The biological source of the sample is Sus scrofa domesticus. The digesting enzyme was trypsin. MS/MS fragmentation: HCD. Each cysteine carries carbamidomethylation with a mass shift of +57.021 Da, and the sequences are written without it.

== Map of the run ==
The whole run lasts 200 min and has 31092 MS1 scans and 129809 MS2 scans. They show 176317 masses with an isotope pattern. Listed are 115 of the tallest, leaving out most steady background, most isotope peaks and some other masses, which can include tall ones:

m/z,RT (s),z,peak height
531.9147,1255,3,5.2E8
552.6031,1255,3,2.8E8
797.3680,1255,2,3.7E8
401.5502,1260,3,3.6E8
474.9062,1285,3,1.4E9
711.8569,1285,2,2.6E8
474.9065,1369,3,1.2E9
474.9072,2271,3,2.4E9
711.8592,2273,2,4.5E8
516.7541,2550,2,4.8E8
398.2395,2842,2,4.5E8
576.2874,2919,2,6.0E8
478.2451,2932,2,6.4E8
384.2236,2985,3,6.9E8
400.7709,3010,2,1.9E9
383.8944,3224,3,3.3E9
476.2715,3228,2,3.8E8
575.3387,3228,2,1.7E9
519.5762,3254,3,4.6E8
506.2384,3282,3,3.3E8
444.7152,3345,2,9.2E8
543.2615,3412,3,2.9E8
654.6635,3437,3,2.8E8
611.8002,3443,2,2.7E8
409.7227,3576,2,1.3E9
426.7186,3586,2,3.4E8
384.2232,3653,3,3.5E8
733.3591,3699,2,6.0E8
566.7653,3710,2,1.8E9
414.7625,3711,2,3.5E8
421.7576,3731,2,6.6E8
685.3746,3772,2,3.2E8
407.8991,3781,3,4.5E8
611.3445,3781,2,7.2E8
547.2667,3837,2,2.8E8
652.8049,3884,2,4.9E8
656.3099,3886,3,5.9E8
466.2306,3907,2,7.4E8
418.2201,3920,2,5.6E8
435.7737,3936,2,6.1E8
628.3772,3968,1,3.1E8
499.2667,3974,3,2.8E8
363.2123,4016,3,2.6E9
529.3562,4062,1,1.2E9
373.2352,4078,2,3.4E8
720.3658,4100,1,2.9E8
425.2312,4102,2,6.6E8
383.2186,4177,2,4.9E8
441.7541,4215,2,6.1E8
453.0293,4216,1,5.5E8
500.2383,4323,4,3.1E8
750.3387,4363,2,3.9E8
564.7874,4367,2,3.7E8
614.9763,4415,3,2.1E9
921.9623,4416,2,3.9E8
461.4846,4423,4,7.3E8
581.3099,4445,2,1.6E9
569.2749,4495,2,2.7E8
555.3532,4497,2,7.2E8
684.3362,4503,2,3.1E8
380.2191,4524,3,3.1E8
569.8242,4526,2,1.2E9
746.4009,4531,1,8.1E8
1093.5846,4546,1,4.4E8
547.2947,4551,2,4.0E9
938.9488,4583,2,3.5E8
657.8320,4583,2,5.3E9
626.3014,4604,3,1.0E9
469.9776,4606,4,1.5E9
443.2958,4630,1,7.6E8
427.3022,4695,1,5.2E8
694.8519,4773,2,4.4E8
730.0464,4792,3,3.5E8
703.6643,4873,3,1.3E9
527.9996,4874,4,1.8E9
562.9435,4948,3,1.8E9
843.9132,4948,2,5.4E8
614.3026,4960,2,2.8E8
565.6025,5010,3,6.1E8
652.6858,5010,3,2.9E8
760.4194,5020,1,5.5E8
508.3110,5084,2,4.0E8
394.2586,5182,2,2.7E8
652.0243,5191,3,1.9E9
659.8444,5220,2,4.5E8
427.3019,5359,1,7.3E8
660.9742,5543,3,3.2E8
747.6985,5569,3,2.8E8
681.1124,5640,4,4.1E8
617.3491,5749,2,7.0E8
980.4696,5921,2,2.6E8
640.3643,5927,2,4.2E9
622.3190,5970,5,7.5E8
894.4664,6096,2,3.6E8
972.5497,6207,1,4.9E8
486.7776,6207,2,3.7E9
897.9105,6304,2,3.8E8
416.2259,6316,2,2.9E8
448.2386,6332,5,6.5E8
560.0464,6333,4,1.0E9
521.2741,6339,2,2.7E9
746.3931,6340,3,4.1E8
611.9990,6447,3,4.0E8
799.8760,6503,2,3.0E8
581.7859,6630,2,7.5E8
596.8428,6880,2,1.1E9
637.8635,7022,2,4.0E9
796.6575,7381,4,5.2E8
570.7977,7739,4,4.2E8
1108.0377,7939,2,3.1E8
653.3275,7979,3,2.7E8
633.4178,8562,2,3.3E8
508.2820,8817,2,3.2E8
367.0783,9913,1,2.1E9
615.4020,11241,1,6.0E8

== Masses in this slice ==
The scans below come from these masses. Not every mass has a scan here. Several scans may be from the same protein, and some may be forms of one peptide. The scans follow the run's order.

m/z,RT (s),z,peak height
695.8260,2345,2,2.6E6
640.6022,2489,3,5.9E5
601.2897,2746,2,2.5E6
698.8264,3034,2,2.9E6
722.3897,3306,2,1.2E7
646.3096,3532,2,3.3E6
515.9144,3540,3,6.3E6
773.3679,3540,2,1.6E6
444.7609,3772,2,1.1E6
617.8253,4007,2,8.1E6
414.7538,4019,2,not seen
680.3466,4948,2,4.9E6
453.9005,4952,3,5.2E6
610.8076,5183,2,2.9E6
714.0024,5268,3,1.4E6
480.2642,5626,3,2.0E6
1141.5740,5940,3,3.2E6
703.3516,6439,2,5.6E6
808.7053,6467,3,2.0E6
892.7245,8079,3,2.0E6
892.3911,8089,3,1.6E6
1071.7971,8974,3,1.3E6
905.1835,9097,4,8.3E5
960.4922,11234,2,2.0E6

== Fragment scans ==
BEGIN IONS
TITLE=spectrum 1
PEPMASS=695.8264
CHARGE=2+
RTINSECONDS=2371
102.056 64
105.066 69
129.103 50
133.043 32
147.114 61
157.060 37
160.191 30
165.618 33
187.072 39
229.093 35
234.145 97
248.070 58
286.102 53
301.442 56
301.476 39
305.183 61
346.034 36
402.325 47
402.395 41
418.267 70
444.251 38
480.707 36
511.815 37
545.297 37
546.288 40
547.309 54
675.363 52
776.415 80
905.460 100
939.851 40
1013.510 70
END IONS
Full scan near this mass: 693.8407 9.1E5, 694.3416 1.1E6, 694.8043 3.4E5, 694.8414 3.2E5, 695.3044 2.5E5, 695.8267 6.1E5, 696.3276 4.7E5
Leading candidate: GGGGEQETQELASK
Confidence: near certain, 99%
Peak assignments: 147.114 [y1], 234.145 [y2], 305.183 [y3], 418.267 [y4], 547.309 [y5], 675.363 [y6], 776.415 [y7], 905.460 [y8], 229.093 [b4], 129.103 [y1-18], 102.056 [imm E]

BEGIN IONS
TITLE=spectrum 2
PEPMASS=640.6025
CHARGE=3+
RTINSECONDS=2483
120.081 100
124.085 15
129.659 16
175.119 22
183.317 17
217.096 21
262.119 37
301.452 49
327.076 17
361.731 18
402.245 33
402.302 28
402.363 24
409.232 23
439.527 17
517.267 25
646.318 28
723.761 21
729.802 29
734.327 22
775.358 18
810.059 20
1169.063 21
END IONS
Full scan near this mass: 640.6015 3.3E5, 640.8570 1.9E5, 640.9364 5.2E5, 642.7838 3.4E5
Leading candidate: FNAESQGCNHEEDAGVR
Confidence: very likely, 90%
Peak assignments: 175.119 [y1], 402.245 [y4], 517.267 [y5], 646.318 [y6], 775.358 [y7], 729.802 [y13^2+], 262.119 [b2], 120.081 [imm F]

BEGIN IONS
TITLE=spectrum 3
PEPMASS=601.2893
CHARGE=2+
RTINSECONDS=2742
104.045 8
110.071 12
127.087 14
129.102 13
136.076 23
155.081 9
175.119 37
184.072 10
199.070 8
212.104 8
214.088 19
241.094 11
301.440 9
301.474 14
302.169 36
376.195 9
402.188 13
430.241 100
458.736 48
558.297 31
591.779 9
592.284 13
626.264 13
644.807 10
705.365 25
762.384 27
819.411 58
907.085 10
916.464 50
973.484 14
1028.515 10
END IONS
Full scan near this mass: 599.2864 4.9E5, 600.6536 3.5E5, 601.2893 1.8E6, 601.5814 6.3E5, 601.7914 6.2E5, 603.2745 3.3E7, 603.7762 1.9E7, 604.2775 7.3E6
Leading candidate: GGGGGPGGFQPASR
Confidence: near certain, 99%
Peak assignments: 175.119 [y1], 430.241 [y4], 558.297 [y5], 705.365 [y6], 762.384 [y7], 819.411 [y8], 916.464 [y9], 458.736 [y9^2+], 973.484 [y10], 626.264 [b9-18], 592.284 [p-18^2+], 127.087 [GP-28 internal], 155.081 [GP internal], 212.104 [GGP internal]

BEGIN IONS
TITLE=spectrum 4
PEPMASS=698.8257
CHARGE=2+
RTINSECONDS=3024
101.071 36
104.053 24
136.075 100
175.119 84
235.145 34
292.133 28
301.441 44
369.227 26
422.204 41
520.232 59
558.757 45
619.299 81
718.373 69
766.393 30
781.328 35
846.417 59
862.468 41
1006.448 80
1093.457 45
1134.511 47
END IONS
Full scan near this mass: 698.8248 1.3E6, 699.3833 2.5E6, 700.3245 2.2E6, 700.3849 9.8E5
Leading candidate: VYQCQVVANCR
Confidence: near certain, 99%
Peak assignments: 175.119 [y1], 520.232 [y4], 619.299 [y5], 718.373 [y6], 846.417 [y7], 1006.448 [y8], 1134.511 [y9], 235.145 [a2], 101.071 [imm Q], 136.075 [imm Y]

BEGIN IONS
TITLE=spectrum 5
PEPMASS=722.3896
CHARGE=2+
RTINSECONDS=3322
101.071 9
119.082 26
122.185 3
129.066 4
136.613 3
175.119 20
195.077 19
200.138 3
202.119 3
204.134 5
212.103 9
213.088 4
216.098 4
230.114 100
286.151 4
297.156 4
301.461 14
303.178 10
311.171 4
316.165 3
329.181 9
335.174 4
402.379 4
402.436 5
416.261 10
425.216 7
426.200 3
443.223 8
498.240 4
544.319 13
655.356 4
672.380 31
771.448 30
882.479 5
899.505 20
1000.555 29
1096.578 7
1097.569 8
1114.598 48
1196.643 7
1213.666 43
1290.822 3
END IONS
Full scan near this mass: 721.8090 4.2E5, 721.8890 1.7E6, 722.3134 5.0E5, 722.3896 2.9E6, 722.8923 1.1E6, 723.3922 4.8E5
Leading candidate: no confident match
Part of the spectrum fits: TQVNTQVQQLQR, 2+, precursor 721.89. Ions: 175.119 [y1], 230.114 [b2], 303.178 [y2], 329.181 [b3], 416.261 [y3], 443.223 [b4], 544.319 [y4], 672.380 [y5], 771.448 [y6], 899.505 [y7], 1000.555 [y8], 1114.598 [y9], 1213.666 [y10]

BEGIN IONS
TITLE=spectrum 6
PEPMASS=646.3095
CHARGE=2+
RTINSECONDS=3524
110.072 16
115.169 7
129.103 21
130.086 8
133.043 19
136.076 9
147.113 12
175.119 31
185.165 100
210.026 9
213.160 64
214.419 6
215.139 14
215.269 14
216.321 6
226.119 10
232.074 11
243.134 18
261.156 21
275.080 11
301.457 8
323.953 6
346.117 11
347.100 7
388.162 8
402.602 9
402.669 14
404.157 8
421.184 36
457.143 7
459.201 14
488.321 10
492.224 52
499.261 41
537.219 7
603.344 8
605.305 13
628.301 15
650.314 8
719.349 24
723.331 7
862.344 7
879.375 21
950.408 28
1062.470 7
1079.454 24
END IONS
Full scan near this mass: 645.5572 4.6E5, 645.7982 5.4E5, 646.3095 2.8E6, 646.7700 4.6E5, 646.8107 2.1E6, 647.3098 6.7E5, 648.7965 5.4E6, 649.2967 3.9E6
Leading candidate: VLEACNIACNK
Confidence: near certain, 99%
Peak assignments: 147.113 [y1], 261.156 [y2], 421.184 [y3], 492.224 [y4], 605.305 [y5], 719.349 [y6], 879.375 [y7], 950.408 [y8], 1079.454 [y9], 213.160 [b2], 129.103 [y1-18], 130.086 [y1-17], 404.157 [y3-17], 862.344 [y7-17], 185.165 [a2], 215.139 [LE-28 internal], 232.074 [AC internal], 243.134 [LE internal], 275.080 [CN internal], 346.117 [ACN internal], 388.162 [CNI internal], 459.201 [ACNI internal], 133.043 [imm C(cam)]

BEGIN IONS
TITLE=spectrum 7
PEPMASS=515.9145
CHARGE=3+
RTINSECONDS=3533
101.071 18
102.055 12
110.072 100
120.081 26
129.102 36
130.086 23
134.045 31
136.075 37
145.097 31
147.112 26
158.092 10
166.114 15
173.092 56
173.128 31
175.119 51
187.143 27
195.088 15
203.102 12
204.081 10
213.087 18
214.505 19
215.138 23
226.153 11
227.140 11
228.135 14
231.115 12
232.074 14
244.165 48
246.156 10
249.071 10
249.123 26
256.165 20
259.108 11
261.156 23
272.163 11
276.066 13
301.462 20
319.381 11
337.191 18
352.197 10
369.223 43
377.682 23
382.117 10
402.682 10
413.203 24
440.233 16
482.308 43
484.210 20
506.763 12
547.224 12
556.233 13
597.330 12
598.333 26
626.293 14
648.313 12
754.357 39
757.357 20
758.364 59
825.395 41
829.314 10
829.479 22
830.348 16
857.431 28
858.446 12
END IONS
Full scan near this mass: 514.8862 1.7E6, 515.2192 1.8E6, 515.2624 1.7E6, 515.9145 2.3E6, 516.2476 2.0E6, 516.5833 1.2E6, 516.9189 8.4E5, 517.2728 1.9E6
Leading candidate: EFTETLAGAGEHQR
Confidence: very likely, 90%
Peak assignments: 175.119 [y1], 440.233 [y3], 626.293 [y5], 754.357 [y7], 377.682 [y7^2+], 825.395 [y8], 413.203 [y8^2+], 158.092 [y1-17], 259.108 [b2-18], 102.055 [a1], 249.123 [a2], 101.071 [imm Q], 110.072 [imm H], 120.081 [imm F]
Apparently also in the isolation window: TAVCDIPPR, 2+, precursor 514.76. Ions: 173.092 [b2], 369.223 [y3], 482.308 [y4], 597.330 [y5], 757.357 [b7]

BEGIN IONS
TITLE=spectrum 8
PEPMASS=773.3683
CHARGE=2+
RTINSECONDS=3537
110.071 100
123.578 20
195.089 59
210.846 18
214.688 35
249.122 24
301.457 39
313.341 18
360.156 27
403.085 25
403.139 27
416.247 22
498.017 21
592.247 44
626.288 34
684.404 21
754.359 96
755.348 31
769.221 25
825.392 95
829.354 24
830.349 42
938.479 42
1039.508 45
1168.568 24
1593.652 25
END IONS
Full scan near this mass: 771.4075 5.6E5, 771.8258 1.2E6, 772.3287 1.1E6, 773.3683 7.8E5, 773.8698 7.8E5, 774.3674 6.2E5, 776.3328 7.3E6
Leading candidate: EFTETLAGAGEHQR
Confidence: very likely, 90%
Peak assignments: 754.359 [y7], 825.392 [y8], 938.479 [y9], 1168.568 [y11], 360.156 [b3-18], 249.122 [a2], 110.071 [imm H]

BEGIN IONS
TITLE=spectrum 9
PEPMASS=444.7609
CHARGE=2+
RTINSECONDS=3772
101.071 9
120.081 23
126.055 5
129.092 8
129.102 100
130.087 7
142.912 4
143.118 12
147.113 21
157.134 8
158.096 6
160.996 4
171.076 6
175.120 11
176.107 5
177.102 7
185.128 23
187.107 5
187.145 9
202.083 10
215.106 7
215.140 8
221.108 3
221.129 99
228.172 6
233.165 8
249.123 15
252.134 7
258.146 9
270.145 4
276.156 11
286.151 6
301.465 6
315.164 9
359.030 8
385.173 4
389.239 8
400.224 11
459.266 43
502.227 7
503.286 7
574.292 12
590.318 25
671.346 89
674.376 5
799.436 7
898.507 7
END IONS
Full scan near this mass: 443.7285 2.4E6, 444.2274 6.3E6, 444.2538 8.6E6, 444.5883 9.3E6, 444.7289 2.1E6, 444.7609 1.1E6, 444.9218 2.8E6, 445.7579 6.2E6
Leading candidate: KLGSNIEK
Confidence: likely, 70%
Also possible: NKEKLEK - long shot, 15%
Peak assignments, taking the likeliest candidate: 147.113 [y1], 276.156 [y2], 389.239 [y3], 503.286 [y4], 590.318 [y5], 129.102 [y1-18], 130.087 [y1-17], 258.146 [y2-18], 315.164 [y6-18^2+]

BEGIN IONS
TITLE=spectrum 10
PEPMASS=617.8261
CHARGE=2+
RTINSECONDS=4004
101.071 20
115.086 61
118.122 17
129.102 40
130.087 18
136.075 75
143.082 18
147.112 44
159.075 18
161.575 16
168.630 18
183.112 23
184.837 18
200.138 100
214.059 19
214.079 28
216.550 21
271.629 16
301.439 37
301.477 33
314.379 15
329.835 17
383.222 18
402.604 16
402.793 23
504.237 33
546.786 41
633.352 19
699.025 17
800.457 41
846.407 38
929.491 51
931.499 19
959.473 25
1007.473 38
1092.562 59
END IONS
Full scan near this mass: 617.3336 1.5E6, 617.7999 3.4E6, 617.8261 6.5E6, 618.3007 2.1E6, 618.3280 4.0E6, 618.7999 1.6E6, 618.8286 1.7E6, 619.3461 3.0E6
Leading candidate: not identified

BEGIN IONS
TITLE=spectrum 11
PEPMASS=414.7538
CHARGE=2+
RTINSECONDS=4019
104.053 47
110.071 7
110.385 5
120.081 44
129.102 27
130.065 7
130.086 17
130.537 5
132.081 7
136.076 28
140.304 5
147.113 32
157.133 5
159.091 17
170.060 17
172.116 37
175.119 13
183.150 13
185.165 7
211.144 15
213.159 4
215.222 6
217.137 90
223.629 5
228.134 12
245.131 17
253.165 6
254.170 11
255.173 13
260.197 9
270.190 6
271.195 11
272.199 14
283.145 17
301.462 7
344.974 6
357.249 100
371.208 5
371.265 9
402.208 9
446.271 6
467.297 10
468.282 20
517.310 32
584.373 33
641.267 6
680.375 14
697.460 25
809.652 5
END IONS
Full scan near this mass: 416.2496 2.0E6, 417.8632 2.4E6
Leading candidate: MLVQPLK
Confidence: near certain, 99%
Peak assignments: 147.113 [y1], 260.197 [y2], 357.249 [y3], 584.373 [y5], 697.460 [y6], 245.131 [b2], 129.102 [y1-18], 130.086 [y1-17], 467.297 [y4-18], 468.282 [y4-17], 217.137 [a2], 183.150 [PL-28 internal], 185.165 [LV-28 internal], 211.144 [PL internal], 213.159 [LV internal], 228.134 [VQ internal], 104.053 [imm M]

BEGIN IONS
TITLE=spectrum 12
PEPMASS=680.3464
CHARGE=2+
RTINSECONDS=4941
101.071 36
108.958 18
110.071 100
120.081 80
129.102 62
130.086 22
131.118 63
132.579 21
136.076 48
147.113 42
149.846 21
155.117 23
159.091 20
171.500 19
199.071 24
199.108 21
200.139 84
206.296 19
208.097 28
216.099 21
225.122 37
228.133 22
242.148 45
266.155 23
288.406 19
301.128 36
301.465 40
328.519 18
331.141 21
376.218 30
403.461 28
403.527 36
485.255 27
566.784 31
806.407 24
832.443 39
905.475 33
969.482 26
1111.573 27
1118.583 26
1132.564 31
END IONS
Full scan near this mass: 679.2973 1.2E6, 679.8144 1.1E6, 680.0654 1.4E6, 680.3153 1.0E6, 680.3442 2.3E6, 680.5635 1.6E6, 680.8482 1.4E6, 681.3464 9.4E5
Leading candidate: NIYHDLEQSIK
Confidence: very likely, 90%
Peak assignments: 147.113 [y1], 832.443 [y7], 485.255 [y8^2+], 1132.564 [y9], 566.784 [y9^2+], 228.133 [b2], 129.102 [y1-18], 130.086 [y1-17], 200.139 [a2], 101.071 [imm Q], 110.071 [imm H], 136.076 [imm Y]

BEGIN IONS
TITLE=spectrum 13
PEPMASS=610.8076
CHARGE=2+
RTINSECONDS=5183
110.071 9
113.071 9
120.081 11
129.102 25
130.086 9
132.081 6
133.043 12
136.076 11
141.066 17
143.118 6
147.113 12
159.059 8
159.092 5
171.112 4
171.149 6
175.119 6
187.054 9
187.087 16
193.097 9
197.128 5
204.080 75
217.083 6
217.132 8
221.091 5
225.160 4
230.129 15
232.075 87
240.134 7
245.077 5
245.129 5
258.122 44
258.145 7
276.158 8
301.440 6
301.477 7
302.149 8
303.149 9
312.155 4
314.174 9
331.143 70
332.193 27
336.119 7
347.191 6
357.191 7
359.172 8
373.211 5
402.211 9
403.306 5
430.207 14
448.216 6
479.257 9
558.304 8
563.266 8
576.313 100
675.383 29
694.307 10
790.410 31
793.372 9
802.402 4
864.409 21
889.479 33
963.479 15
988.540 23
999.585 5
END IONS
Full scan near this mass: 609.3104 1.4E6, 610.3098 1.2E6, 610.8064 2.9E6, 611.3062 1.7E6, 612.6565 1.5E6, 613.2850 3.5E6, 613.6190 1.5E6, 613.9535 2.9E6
Leading candidate: AWVAVMSEAEK
Confidence: very likely, 90%
Peak assignments: 147.113 [y1], 276.158 [y2], 347.191 [y3], 563.266 [y5], 694.307 [y6], 793.372 [y7], 864.409 [y8], 963.479 [y9], 258.122 [b2], 357.191 [b3], 129.102 [y1-18], 130.086 [y1-17], 258.145 [y2-18], 230.129 [a2], 159.092 [imm W]
Apparently also in the isolation window: CAVVDVPFGGAK, 2+, precursor 610.31. Ions: 232.075 [b2], 331.143 [b3], 332.193 [y4], 479.257 [y5], 576.313 [y6], 675.383 [y7], 790.410 [y8], 889.479 [y9], 988.540 [y10]

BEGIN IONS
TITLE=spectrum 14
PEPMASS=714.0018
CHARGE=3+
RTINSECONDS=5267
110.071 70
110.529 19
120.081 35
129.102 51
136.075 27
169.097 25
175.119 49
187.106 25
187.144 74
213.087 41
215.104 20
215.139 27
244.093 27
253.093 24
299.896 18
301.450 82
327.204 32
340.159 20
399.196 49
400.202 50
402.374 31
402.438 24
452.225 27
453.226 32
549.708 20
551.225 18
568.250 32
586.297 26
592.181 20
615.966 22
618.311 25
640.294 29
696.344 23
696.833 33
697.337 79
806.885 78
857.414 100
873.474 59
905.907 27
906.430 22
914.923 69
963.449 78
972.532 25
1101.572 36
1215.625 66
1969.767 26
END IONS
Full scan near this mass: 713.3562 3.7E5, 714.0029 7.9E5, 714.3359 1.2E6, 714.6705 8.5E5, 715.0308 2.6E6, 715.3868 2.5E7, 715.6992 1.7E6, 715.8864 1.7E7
Leading candidate: VDPDTGYINYDRLEENAR
Confidence: very likely, 90%
Peak assignments: 175.119 [y1], 640.294 [y10^2+], 696.833 [y11^2+], 806.885 [y13^2+], 857.414 [y14^2+], 914.923 [y15^2+], 963.449 [y16^2+], 215.104 [b2], 905.907 [y15-18^2+], 906.430 [y15-17^2+], 187.106 [a2], 136.075 [imm Y]

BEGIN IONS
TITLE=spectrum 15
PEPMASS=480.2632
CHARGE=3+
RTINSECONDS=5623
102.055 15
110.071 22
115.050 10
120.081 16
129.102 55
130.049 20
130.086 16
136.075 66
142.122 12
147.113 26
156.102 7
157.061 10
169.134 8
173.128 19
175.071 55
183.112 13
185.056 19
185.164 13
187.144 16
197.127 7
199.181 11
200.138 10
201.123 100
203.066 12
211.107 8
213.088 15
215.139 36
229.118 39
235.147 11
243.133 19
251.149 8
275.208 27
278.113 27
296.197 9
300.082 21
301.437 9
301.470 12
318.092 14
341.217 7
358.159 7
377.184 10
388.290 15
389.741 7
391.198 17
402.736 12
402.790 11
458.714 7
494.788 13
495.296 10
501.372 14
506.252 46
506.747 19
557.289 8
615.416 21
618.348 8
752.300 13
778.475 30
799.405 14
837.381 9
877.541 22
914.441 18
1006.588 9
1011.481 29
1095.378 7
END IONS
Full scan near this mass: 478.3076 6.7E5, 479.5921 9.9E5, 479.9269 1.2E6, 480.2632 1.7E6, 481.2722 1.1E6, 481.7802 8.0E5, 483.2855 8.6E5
Leading candidate: DSDLEVYNIIKK with an M+2 precursor
Confidence: near certain, 99%
Peak assignments: 147.113 [y1], 275.208 [y2], 388.290 [y3], 501.372 [y4], 615.416 [y5], 778.475 [y6], 389.741 [y6^2+], 877.541 [y7], 1006.588 [y8], 203.066 [b2], 318.092 [b3], 129.102 [y1-18], 130.086 [y1-17], 494.788 [y8-18^2+], 495.296 [y8-17^2+], 185.056 [b2-18], 300.082 [b3-18], 175.071 [a2], 341.217 [NII internal], 358.159 [DLE internal], 391.198 [YNI internal], 102.055 [imm E], 136.075 [imm Y]

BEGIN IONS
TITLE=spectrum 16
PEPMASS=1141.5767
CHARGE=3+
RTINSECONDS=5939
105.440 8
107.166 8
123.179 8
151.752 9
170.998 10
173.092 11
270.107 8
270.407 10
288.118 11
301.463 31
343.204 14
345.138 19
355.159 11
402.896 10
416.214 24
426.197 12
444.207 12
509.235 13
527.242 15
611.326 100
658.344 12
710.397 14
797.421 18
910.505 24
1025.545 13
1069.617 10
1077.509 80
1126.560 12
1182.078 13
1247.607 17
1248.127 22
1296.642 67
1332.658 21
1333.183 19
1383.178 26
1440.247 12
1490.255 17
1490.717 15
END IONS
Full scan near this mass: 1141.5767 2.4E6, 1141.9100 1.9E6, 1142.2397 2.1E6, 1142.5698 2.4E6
Leading candidate: TADGVTLTGINQTGDQALQNKPSSDLSVPGNPAR
Confidence: very likely, 90%
Peak assignments: 343.204 [y3], 611.326 [y6], 710.397 [y7], 797.421 [y8], 910.505 [y9], 1025.545 [y10], 1296.642 [y13], 1126.560 [y22^2+], 1247.607 [y24^2+], 1332.658 [y26^2+], 1383.178 [y27^2+], 1490.255 [y29^2+], 173.092 [b2], 288.118 [b3], 345.138 [b4], 444.207 [b5], 658.344 [b7], 1182.078 [y23-17^2+], 270.107 [b3-18], 426.197 [b5-18], 527.242 [b6-18], 416.214 [a5]

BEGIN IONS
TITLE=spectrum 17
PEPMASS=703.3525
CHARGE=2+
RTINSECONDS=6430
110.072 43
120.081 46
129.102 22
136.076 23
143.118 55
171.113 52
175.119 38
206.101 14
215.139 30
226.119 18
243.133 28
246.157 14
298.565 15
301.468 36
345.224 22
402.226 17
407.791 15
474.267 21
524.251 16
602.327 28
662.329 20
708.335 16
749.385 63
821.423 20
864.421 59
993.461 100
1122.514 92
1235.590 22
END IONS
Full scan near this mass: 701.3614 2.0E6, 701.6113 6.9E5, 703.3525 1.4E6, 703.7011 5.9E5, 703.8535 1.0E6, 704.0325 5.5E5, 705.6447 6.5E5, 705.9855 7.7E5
Leading candidate: GLLEEDFQEVAR
Confidence: near certain, 99%
Peak assignments: 175.119 [y1], 246.157 [y2], 345.224 [y3], 474.267 [y4], 602.327 [y5], 864.421 [y7], 993.461 [y8], 1122.514 [y9], 1235.590 [y10], 171.113 [b2], 143.118 [a2], 215.139 [LE-28 internal], 243.133 [LE internal], 120.081 [imm F]

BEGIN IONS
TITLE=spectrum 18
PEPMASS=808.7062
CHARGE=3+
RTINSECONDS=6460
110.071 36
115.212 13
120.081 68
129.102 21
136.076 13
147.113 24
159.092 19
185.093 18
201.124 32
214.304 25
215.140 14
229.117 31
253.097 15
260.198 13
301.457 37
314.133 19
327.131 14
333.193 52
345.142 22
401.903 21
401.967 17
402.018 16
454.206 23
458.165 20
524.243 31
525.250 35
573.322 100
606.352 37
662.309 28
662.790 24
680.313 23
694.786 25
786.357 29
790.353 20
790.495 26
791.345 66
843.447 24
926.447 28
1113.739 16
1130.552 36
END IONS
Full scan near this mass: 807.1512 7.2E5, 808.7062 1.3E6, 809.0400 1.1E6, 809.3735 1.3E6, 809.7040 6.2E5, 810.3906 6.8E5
Leading candidate: DLAQKDDMIFEDCGNVPSELK
Confidence: very likely, 90%
Peak assignments: 147.113 [y1], 260.198 [y2], 573.322 [y5], 843.447 [y8], 229.117 [b2], 786.357 [b7], 791.345 [b13^2+], 129.102 [y1-18], 201.124 [a2], 314.133 [PSE internal], 120.081 [imm F]

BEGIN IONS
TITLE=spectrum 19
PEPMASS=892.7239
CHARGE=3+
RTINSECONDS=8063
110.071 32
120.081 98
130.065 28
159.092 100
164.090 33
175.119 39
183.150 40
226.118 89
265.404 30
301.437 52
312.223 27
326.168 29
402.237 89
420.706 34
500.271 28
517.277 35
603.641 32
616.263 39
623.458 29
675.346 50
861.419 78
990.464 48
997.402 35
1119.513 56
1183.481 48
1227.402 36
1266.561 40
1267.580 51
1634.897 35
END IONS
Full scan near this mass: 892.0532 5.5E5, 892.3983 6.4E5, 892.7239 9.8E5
Leading candidate: ANHGPGMSMNWPQFEEWSADLNR with an M+2 precursor
Confidence: very likely, 90%
Peak assignments: 175.119 [y1], 517.277 [y4], 675.346 [y6], 861.419 [y7], 990.464 [y8], 1119.513 [y9], 1266.561 [y10], 997.402 [b10], 1183.481 [b11], 226.118 [PQ internal], 110.071 [imm H], 120.081 [imm F], 159.092 [imm W]

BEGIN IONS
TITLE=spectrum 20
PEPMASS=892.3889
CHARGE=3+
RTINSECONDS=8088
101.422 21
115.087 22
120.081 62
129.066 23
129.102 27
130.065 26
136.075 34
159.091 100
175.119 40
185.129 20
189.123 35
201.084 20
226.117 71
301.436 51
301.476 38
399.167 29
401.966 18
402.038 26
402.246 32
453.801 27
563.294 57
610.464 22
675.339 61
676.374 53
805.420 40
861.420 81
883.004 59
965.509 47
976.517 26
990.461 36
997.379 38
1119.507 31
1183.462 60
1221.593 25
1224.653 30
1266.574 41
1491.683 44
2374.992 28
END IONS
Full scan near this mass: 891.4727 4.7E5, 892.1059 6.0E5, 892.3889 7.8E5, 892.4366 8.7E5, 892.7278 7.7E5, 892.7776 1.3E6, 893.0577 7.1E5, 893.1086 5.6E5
Leading candidate: ANHGPGMSMNWPQFEEWSADLNR with an M+1 precursor
Confidence: very likely, 90%
Peak assignments: 175.119 [y1], 402.246 [y3], 675.339 [y6], 861.420 [y7], 990.461 [y8], 1119.507 [y9], 1266.574 [y10], 1491.683 [y12], 226.117 [PQ internal], 120.081 [imm F], 159.091 [imm W]

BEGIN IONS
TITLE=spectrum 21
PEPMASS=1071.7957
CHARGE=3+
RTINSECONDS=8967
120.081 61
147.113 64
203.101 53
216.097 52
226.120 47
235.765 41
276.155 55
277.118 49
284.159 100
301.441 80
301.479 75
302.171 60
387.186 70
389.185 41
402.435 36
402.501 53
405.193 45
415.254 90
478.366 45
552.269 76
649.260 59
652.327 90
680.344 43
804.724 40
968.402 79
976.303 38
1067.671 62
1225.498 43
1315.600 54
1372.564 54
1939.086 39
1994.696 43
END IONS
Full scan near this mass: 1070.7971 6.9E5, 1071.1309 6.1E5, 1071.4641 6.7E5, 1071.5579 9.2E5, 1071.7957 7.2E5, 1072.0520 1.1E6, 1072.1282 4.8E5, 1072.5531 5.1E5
Leading candidate: ELSQGTPQYMESMEQVFEQCQQFEEK with an M+3 precursor
Confidence: very likely, 85%
Also possible: another sequence or form - long shot, 15%
Peak assignments: 147.113 [y1], 276.155 [y2], 405.193 [y3], 203.101 [y3^2+], 552.269 [y4], 968.402 [y7], 1225.498 [y9], 1372.564 [y10], 387.186 [y3-18], 302.171 [a3], 649.260 [PQYME internal], 120.081 [imm F]

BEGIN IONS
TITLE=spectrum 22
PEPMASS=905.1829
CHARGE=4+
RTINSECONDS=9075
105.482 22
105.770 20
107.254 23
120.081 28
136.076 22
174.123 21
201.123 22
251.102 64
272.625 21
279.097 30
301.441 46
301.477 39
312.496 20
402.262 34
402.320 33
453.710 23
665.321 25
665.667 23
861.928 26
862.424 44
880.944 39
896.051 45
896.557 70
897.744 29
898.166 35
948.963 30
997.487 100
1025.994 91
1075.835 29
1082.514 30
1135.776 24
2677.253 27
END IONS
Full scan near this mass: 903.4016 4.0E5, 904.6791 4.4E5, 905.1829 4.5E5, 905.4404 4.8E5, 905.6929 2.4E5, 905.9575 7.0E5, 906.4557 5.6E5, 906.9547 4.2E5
Leading candidate: DYLGDFIEHYAQLGPSSPEQVAAAAGAEEGGGPRR with an M+2 precursor
Confidence: toss-up, 60%
Also possible: another sequence or form - toss-up, 40%
Peak assignments: 861.928 [y18^2+], 948.963 [y20^2+], 997.487 [y21^2+], 665.321 [y21^3+], 1025.994 [y22^2+], 279.097 [b2], 251.102 [a2], 120.081 [imm F], 136.076 [imm Y], 862.424 [y18^2+ isotope]

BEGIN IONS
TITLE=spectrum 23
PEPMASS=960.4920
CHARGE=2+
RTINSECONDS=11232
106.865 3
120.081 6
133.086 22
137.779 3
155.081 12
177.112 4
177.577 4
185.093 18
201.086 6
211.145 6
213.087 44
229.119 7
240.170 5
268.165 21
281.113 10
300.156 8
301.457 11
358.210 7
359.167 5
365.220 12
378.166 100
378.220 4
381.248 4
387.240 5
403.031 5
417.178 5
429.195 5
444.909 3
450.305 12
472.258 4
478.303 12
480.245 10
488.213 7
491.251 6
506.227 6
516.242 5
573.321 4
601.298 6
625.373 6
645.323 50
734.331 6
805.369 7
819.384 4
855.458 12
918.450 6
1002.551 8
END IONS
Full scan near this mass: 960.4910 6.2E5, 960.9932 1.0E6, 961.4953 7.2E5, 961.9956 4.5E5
Leading candidate: AEVESFAALFPLPGLPDF
Confidence: near certain, 99%
Peak assignments: 281.113 [y2], 378.166 [y3], 491.251 [y4], 645.323 [y6], 855.458 [y8], 201.086 [b2], 300.156 [b3], 429.195 [b4], 734.331 [b7], 805.369 [b8], 918.450 [b9], 155.081 [PG internal], 185.093 [PD-28 internal], 211.145 [PL internal], 213.087 [PD internal], 229.119 [EV internal], 268.165 [LPG internal], 358.210 [LFP internal], 365.220 [PLPG internal], 381.248 [LPGL internal], 478.303 [PLPGL internal], 480.245 [PGLPD internal], 120.081 [imm F]

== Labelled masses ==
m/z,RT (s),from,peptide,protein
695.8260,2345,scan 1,GGGGEQETQELASK,Purine rich element binding protein B (A0A8D1J0V2)
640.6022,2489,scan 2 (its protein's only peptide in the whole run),FNAESQGCNHEEDAGVR,LOXL2 (rests on one peptide)
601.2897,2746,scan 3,GGGGGPGGFQPASR,Purine rich element binding protein B (A0A8D1J0V2)
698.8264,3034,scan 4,VYQCQVVANCR,SHMT1
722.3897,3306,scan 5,unknown,-
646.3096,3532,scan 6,VLEACNIACNK,SHMT1
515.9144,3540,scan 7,EFTETLAGAGEHQR,SHMT1
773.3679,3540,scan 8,EFTETLAGAGEHQR,SHMT1
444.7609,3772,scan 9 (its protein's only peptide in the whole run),KLGSNIEK (uncertain),"SPATS2, if the peptide is right (rests on one peptide)"
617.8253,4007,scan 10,unknown,-
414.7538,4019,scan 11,MLVQPLK,SHMT1
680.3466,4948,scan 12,NIYHDLEQSIK,Protein kinase C and casein kinase substrate in neurons protein 2 (A0A4X1W3U3)
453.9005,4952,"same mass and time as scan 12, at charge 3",NIYHDLEQSIK,Protein kinase C and casein kinase substrate in neurons protein 2 (A0A4X1W3U3)
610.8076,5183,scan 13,AWVAVMSEAEK,Protein kinase C and casein kinase substrate in neurons protein 2 (A0A4X1W3U3)
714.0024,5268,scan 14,VDPDTGYINYDRLEENAR,SHMT1
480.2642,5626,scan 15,DSDLEVYNIIKK with an M+2 precursor,SHMT1
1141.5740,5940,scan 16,TADGVTLTGINQTGDQALQNKPSSDLSVPGNPAR,Protein kinase C and casein kinase substrate in neurons protein 2 (A0A4X1W3U3)
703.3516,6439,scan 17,GLLEEDFQEVAR,SHMT1
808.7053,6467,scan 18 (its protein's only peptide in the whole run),DLAQKDDMIFEDCGNVPSELK,ATP1B1 (rests on one peptide)
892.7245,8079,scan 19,ANHGPGMSMNWPQFEEWSADLNR with an M+2 precursor,Protein kinase C and casein kinase substrate in neurons protein 2 (A0A4X1W3U3)
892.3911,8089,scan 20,ANHGPGMSMNWPQFEEWSADLNR with an M+1 precursor,Protein kinase C and casein kinase substrate in neurons protein 2 (A0A4X1W3U3)
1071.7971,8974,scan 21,ELSQGTPQYMESMEQVFEQCQQFEEK with an M+3 precursor,Protein kinase C and casein kinase substrate in neurons protein 2 (A0A4X1W3U3)
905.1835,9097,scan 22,DYLGDFIEHYAQLGPSSPEQVAAAAGAEEGGGPRR with an M+2 precursor (uncertain),"Purine rich element binding protein B (A0A8D1J0V2), if the peptide is right"
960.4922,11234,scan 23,AEVESFAALFPLPGLPDF,SHMT1

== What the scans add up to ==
- Scans 1 and 3: 2 peptides of Purine rich element binding protein B (A0A8D1J0V2). These scans cover residues 14-41 of its 309 residues. Scan 22 may belong here too.
- Scans 4, 6, 7, 8, 11, 14, 15, 17 and 23: 8 peptides of Serine hydroxymethyltransferase (SHMT1, A0A286ZSR0). These scans cover residues 183-201, 336-353, 488-498, 538-548, 574-585, 609-622 and 629-646 of its 646 residues.
- Scans 12, 13, 16, 19, 20 and 21: 5 peptides of Protein kinase C and casein kinase substrate in neurons protein 2 (A0A4X1W3U3). These scans cover residues 82-92, 214-239, 265-275, 288-310 and 320-353 of its 551 residues.